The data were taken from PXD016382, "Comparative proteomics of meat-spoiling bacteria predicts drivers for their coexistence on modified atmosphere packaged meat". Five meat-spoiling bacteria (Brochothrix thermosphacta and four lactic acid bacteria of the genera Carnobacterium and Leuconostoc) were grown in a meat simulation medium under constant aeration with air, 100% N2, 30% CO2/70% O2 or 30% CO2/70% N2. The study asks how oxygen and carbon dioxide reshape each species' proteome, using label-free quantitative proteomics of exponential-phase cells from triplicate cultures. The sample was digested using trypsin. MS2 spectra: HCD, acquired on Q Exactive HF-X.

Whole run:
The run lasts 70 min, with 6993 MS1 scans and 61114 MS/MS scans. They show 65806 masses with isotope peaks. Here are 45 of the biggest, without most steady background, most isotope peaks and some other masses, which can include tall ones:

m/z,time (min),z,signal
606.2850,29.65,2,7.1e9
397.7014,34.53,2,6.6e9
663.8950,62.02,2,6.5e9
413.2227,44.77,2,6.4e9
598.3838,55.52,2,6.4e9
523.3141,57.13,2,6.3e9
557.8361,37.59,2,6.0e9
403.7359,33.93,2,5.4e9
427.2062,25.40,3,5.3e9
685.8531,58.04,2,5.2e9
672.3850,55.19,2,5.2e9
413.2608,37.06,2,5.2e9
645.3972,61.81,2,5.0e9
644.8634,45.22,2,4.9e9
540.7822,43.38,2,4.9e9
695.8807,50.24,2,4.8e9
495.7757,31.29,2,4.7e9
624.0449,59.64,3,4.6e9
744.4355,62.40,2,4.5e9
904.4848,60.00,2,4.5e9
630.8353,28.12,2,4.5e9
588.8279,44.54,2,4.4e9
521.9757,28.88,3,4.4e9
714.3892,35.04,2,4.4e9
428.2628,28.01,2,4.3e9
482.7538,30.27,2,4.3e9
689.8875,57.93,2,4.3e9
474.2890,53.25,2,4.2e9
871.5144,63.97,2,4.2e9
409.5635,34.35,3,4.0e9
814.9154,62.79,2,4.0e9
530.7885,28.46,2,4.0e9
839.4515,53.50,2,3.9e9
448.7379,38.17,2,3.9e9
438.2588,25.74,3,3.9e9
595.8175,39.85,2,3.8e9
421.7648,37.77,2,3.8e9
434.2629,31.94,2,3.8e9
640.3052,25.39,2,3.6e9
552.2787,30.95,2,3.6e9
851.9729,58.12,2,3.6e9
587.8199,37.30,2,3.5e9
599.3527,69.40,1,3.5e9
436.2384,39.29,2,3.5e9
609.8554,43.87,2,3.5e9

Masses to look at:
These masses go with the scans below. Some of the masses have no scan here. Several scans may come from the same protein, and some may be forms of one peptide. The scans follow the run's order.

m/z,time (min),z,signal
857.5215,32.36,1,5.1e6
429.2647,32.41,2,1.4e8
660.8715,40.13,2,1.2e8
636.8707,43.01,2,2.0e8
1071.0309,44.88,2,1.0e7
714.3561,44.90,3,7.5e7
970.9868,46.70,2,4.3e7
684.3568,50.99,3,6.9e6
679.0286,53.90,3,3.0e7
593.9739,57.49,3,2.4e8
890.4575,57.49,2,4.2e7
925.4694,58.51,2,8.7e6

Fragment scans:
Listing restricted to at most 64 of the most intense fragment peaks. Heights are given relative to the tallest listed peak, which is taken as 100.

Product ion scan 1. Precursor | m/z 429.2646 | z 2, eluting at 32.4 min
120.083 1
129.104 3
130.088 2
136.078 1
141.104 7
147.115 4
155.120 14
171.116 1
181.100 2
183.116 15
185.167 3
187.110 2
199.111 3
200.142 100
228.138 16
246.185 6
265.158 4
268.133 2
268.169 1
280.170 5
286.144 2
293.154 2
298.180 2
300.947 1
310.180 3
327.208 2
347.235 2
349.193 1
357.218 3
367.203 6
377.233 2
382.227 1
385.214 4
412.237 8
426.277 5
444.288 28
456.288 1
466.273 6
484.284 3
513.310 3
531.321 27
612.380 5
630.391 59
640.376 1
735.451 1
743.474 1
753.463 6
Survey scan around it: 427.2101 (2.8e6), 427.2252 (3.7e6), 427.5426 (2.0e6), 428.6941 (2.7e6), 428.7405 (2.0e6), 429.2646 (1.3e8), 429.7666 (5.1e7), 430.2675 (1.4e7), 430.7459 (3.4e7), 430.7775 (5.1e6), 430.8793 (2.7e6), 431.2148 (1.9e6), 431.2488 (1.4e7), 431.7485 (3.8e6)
Plausible peptides:
  NIVSPTVK: firm
Ions assigned: y1-H2O = 129.104 | y1-NH3 = 130.088 | y1 = 147.115 | internal PT-CO = 171.116 | internal PT-H2O = 181.100 | internal VS = 187.110 | internal PT = 199.111 | a2 = 200.142 | b2 = 228.138 | y2 = 246.185 | internal SPT-H2O = 268.133 | internal PTV-H2O = 280.170 | internal SPT = 286.144 | internal PTV = 298.180 | b3-NH3 = 310.180 | b3 = 327.208 | y3 = 347.235 | internal VSPT = 385.214 | y4-H2O = 426.277 | y4 = 444.288 | y5-H2O = 513.310 | y5 = 531.321 | y6-H2O = 612.380 | y6 = 630.391 | y7 = 743.474

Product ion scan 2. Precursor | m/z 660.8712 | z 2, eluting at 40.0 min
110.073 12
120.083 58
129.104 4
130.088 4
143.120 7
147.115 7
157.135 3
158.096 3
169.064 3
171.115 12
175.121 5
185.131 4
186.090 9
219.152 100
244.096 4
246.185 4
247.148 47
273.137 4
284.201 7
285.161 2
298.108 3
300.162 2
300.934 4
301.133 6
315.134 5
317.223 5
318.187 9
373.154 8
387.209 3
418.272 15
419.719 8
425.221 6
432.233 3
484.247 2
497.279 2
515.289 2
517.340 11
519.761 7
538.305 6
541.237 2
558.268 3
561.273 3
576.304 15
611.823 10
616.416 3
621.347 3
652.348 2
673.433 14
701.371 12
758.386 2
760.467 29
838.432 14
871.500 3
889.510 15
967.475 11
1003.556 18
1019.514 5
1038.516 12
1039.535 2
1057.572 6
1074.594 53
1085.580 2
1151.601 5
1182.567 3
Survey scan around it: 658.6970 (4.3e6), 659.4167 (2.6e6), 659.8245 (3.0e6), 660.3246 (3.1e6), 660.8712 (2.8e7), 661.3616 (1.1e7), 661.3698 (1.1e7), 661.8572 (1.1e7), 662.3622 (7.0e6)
Plausible peptides:
  FVANESGVVTAVK: firm
Ions assigned: immonium F = 120.083 | y1-H2O = 129.104 | y1-NH3 = 130.088 | y1 = 147.115 | internal AN-CO = 158.096 | internal AN = 186.090 | a2 = 219.152 | internal NE = 244.096 | y2 = 246.185 | b2 = 247.148 | internal VAN = 285.161 | internal ANE = 315.134 | y3 = 317.223 | b3 = 318.187 | y4 = 418.272 | b4 = 432.233 | y5 = 517.340 | b5 = 561.273 | y6 = 616.416 | y7 = 673.433 | y8 = 760.467 | y9-H2O = 871.500 | y9 = 889.510 | y10 = 1003.556 | y11-NH3 = 1057.572 | y11 = 1074.594
Another precursor seems to contribute: VALAEHYISYR [z=2] - b2 = 171.115 | y1 = 175.121 | b3 = 284.201 | y3 = 425.221 | y4 = 538.305 | b6 = 621.347 | y5 = 701.371 | y6 = 838.432 | y7 = 967.475 | y8 = 1038.516 | y9 = 1151.601

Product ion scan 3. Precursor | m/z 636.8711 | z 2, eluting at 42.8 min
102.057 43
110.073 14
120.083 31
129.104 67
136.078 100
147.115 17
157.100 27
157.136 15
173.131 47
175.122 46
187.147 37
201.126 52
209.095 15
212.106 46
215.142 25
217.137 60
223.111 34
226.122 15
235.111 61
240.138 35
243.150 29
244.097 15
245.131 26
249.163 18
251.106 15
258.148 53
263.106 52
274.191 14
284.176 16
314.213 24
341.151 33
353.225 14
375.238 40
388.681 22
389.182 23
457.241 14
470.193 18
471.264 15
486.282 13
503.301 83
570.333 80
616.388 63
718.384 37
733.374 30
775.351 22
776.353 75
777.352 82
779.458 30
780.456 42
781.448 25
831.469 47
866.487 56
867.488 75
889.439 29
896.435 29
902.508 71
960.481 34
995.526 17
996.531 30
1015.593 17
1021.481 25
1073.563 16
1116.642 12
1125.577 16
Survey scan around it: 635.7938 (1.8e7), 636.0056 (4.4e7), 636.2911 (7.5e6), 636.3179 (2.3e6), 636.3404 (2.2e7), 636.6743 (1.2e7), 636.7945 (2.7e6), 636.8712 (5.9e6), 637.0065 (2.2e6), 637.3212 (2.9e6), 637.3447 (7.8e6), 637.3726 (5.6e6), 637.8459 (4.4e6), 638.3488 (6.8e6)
Plausible peptides:
  GVTLALNQTVEK: firm
Ions assigned: immonium E = 102.057 | a2 = 129.104 | y1 = 147.115 | b2 = 157.100 | b3-H2O = 240.138 | b3 = 258.148 | b4-H2O = 353.225 | y6 = 718.384 | b8-H2O = 779.458 | y7 = 831.469 | y8 = 902.508 | y9 = 1015.593 | y10 = 1116.642

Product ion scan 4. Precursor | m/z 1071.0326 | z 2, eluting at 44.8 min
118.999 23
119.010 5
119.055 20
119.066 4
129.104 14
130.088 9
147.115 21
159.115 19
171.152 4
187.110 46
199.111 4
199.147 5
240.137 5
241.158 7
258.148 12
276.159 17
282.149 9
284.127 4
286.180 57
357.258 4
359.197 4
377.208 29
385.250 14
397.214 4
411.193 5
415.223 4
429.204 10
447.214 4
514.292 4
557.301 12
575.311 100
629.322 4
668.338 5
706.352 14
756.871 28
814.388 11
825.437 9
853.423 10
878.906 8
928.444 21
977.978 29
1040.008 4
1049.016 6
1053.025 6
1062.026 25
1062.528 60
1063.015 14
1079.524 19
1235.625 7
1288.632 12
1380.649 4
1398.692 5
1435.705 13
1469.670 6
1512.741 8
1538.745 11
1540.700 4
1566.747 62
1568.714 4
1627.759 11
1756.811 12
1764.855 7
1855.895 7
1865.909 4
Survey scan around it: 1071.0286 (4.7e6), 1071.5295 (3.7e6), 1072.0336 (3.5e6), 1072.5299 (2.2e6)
Plausible peptides:
  SVVVEDNYRPEFMPTTEK: firm
Ions assigned: y1-H2O = 129.104 | y1-NH3 = 130.088 | y1 = 147.115 | a2 = 159.115 | internal VV-CO = 171.152 | b2 = 187.110 | internal PT = 199.111 | internal VV = 199.147 | y2-H2O = 258.148 | y2 = 276.159 | b3 = 286.180 | y3-H2O = 359.197 | y3 = 377.208 | b4 = 385.250 | internal PTTE = 429.204 | b5 = 514.292 | y5-H2O = 557.301 | y5 = 575.311 | b6 = 629.322 | y6 = 706.352 | y12 2+ = 756.871 | y13 2+ = 814.388 | y7 = 853.423 | y14 2+ = 878.906 | y15 2+ = 928.444 | y16 2+ = 977.978 | parent-H2O 2+ = 1062.026 | b9 = 1062.528 | y9 = 1079.524 | y10 = 1235.625 | b11 = 1288.632 | y11 = 1398.692 | b12 = 1435.705 | y12 = 1512.741 | a13 = 1538.745 | b13 = 1566.747 | y13 = 1627.759 | y14 = 1756.811 | b15 = 1764.855 | b16 = 1865.909

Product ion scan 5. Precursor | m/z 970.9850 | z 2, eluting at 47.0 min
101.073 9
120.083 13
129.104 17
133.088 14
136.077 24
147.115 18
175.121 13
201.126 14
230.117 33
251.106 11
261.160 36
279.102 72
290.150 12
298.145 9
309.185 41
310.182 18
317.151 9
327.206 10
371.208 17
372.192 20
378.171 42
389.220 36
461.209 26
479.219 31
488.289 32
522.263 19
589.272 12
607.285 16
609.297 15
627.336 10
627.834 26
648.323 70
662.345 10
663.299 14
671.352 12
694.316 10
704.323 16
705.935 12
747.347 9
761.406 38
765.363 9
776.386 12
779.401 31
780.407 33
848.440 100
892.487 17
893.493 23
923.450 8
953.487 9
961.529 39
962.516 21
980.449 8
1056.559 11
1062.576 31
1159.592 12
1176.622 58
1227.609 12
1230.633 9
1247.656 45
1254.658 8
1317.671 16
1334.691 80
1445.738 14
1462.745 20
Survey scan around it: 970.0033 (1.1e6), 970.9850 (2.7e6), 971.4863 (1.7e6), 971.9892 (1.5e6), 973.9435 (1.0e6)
Plausible peptides:
  YDVTQSANTLSLC(cam)VQNK: firm
Ions assigned: immonium Q = 101.073 | y1-H2O = 129.104 | immonium Y = 136.077 | y1 = 147.115 | internal VT = 201.126 | internal TQ = 230.117 | a2 = 251.106 | y2 = 261.160 | b2 = 279.102 | internal TQS = 317.151 | y3-H2O = 371.208 | y3-NH3 = 372.192 | b3 = 378.171 | y3 = 389.220 | b4-H2O = 461.209 | b4 = 479.219 | y4 = 488.289 | b5-H2O = 589.272 | b5 = 607.285 | y5 = 648.323 | b6 = 694.316 | b7-H2O = 747.347 | y6 = 761.406 | y7 = 848.440 | y8 = 961.529 | b9 = 980.449 | y9 = 1062.576 | y10-NH3 = 1159.592 | y10 = 1176.622 | y11-NH3 = 1230.633 | y11 = 1247.656 | y12-NH3 = 1317.671 | y12 = 1334.691 | y13-NH3 = 1445.738 | y13 = 1462.745

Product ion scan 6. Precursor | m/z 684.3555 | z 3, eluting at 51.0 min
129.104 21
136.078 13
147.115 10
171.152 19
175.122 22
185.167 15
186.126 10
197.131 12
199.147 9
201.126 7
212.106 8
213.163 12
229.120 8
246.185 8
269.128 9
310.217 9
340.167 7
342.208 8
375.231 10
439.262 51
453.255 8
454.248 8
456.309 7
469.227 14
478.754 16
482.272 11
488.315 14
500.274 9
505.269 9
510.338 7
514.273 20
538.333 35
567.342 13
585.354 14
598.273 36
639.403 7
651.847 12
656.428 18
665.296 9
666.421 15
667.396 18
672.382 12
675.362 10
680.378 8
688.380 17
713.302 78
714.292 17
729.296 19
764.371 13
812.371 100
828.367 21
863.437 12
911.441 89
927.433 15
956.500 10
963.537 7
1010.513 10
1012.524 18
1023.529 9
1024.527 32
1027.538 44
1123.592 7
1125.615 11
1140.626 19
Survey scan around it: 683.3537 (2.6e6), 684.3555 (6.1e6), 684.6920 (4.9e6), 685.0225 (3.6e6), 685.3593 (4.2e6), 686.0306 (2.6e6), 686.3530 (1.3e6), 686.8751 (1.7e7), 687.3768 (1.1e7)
Plausible peptides:
  GKIEM(ox)LPNGAIVVDEYMR: firm
Ions assigned: immonium Y = 136.078 | internal VV-CO = 171.152 | y1 = 175.122 | internal IV-CO = 185.167 | b2 = 186.126 | internal VV = 199.147 | internal PN = 212.106 | internal IV = 213.163 | internal PNG = 269.128 | internal PNGA = 340.167 | internal PNGAI = 453.255 | y3 = 469.227 | b9 2+ = 478.754 | b10-H2O 2+ = 505.269 | b10 2+ = 514.273 | y4 = 598.273 | b6 = 688.380 | y5 = 713.302 | y6 = 812.371 | y7 = 911.441 | b9 = 956.500 | b10-CH4SO = 963.537 | b10-NH3 = 1010.513 | y8 = 1024.527 | b10 = 1027.538 | b11-NH3 = 1123.592 | b11 = 1140.626

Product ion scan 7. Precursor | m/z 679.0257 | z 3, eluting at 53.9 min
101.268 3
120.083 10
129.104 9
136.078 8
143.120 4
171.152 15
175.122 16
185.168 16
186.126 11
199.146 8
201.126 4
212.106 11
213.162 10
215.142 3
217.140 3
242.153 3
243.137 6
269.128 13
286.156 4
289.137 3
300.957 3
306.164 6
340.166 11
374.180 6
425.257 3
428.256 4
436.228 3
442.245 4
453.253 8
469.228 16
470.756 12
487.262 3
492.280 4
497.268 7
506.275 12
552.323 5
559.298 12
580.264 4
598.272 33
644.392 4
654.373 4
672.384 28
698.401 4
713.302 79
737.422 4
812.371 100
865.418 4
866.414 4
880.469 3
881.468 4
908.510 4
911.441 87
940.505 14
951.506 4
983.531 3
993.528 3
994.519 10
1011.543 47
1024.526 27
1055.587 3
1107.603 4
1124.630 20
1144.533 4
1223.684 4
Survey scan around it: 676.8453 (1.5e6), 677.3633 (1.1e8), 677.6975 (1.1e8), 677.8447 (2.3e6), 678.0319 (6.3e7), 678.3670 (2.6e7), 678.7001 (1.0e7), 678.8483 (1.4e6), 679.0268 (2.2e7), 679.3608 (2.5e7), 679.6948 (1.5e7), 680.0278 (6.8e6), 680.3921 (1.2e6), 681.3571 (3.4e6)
Against scan 6, this peptide measures about 15.99 Da lighter. Recurring here: scan 6's b2, y1, y3, y4, y5, y6, y7 and y8. Moved by the same mass, divided by the ion's charge: scan 6's b6 to 672.384, b9 to 940.505, b9 2+ to 470.756, b10 to 1011.543, b10 2+ to 506.275.
Plausible peptides:
  GKIEMLPNGAIVVDEYMR: firm
Ions assigned: immonium Y = 136.078 | internal VV-CO = 171.152 | y1 = 175.122 | internal IV-CO = 185.168 | b2 = 186.126 | internal VV = 199.146 | internal PN = 212.106 | internal IV = 213.162 | internal IE-CO = 215.142 | internal GAI = 242.153 | internal IE = 243.137 | internal PNG = 269.128 | y2-NH3 = 289.137 | y2 = 306.164 | internal PNGA = 340.166 | internal IEM = 374.180 | b4 = 428.256 | b8 2+ = 442.245 | internal PNGAI = 453.253 | y3 = 469.228 | b9 2+ = 470.756 | internal IEML = 487.262 | b10-H2O 2+ = 497.268 | b10 2+ = 506.275 | internal PNGAIV = 552.323 | b5 = 559.298 | y4-H2O = 580.264 | y4 = 598.272 | a6 = 644.392 | b6-H2O = 654.373 | b6 = 672.384 | y5 = 713.302 | y6 = 812.371 | y7 = 911.441 | b9 = 940.505 | b10-H2O = 993.528 | b10-NH3 = 994.519 | b10 = 1011.543 | y8 = 1024.526 | b11-NH3 = 1107.603 | b11 = 1124.630

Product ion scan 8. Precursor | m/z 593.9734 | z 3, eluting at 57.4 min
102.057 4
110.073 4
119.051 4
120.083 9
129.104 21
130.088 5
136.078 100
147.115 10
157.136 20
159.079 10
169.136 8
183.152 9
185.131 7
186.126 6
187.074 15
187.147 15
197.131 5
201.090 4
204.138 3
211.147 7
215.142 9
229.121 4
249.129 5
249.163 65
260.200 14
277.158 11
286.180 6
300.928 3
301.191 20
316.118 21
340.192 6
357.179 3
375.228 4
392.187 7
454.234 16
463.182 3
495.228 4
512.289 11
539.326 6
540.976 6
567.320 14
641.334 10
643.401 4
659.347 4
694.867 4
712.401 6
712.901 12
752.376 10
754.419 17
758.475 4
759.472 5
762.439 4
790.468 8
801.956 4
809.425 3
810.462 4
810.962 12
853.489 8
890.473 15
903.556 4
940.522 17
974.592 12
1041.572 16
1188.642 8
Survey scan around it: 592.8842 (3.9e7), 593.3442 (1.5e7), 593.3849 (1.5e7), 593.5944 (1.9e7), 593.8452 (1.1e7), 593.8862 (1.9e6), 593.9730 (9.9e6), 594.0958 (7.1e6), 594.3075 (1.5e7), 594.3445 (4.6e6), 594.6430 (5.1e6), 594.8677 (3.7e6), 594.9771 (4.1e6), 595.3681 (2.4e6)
Plausible peptides:
  YLDAEFTSVLEHDLK: firm
Ions assigned: immonium E = 102.057 | immonium H = 110.073 | immonium F = 120.083 | y1-H2O = 129.104 | y1-NH3 = 130.088 | immonium Y = 136.078 | y1 = 147.115 | internal DA-CO = 159.079 | internal DA = 187.074 | internal AE = 201.090 | internal LD = 229.121 | internal FT = 249.129 | a2 = 249.163 | y2 = 260.200 | b2 = 277.158 | internal DAE = 316.118 | y3 = 375.228 | b3 = 392.187 | internal LEHD = 495.228 | y4 = 512.289 | y5 = 641.334 | y11 2+ = 659.347 | y12 2+ = 694.867 | y13 2+ = 752.376 | y6 = 754.419 | y7 = 853.489 | y8 = 940.522 | y9 = 1041.572 | y10 = 1188.642
Another precursor seems to contribute: TIALFINQIR [z=2] - b2 = 215.142 | b3 = 286.180 | y5 = 643.401 | y6 = 790.468 | y7 = 903.556 | y8 = 974.592

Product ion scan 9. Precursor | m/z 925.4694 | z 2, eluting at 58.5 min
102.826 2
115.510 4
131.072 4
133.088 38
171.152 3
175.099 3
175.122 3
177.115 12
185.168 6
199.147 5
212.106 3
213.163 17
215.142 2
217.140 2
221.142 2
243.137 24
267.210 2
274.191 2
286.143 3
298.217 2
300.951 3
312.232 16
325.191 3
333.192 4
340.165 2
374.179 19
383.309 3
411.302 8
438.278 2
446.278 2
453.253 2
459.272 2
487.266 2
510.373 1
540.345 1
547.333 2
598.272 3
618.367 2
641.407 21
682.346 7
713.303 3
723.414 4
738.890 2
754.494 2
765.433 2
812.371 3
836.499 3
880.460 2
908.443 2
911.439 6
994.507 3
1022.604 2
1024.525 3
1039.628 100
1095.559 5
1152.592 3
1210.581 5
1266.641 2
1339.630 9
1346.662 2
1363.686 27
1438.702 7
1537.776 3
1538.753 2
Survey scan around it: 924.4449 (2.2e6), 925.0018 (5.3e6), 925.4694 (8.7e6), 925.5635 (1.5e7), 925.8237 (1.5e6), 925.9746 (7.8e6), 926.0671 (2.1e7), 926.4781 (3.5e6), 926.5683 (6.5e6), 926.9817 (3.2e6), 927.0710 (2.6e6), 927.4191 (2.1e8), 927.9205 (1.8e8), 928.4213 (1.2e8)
Against scan 7, the neutral mass is about 185.13 Da lighter. Recurring here: that scan's y1, y4, y5, y6, y7 and y8. Shifted by that mass: that scan's b6 to 487.266 (b4 here).
Plausible peptides:
  IEMLPNGAIVVDEYMR: good
Ions assigned: y1 = 175.122 | a2 = 215.142 | b2 = 243.137 | internal LPN = 325.191 | internal PNGA = 340.165 | b3 = 374.179 | internal PNGAI = 453.253 | a4 = 459.272 | b4 = 487.266 | y4 = 598.272 | y12 2+ = 682.346 | y5 = 713.303 | y13 2+ = 738.890 | y6 = 812.371 | y7 = 911.439 | y8 = 1024.525 | y9 = 1095.559 | y10 = 1152.592 | y11 = 1266.641 | y12-NH3 = 1346.662 | y12 = 1363.686
Another precursor seems to contribute: VLVVVEDTNDFATLSAR [z=2] - b2 = 213.163 | b3 = 312.232 | y3 = 333.192 | b4 = 411.302 | y4 = 446.278 | b5 = 510.373 | y6 = 618.367 | y7 = 765.433 | y8 = 880.460 | y9 = 994.507 | y11 = 1210.581 | y12 = 1339.630 | y13 = 1438.702 | y14 = 1537.776

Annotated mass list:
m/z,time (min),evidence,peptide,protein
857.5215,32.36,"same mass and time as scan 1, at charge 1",NIVSPTVK,NADH oxidase (A0A7Z8G4T1)
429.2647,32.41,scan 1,NIVSPTVK,NADH oxidase (A0A7Z8G4T1)
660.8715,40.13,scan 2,FVANESGVVTAVK,NADH oxidase (A0A7Z8G4T1)
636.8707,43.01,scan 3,GVTLALNQTVEK,NADH oxidase (A0A7Z8G4T1)
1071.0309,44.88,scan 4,SVVVEDNYRPEFMPTTEK,NADH oxidase (A0A7Z8G4T1)
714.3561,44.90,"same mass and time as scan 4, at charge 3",SVVVEDNYRPEFMPTTEK,NADH oxidase (A0A7Z8G4T1)
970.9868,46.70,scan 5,YDVTQSANTLSLC(cam)VQNK,NADH oxidase (A0A7Z8G4T1)
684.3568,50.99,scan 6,GKIEM(ox)LPNGAIVVDEYMR,NADH oxidase (A0A7Z8G4T1)
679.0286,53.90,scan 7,GKIEMLPNGAIVVDEYMR,NADH oxidase (A0A7Z8G4T1)
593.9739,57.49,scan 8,YLDAEFTSVLEHDLK,NADH oxidase (A0A7Z8G4T1)
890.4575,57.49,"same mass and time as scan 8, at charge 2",YLDAEFTSVLEHDLK,NADH oxidase (A0A7Z8G4T1)
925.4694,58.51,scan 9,IEMLPNGAIVVDEYMR,NADH oxidase (A0A7Z8G4T1)

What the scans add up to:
- Scans 1, 2, 3, 4, 5, 6, 7, 8 and 9: 8 peptides of NADH oxidase (CKN69_08080, A0A7Z8G4T1). These scans cover residues 186-200, 203-227, 253-270, 312-319, 355-372 and 395-411 of its 451 residues.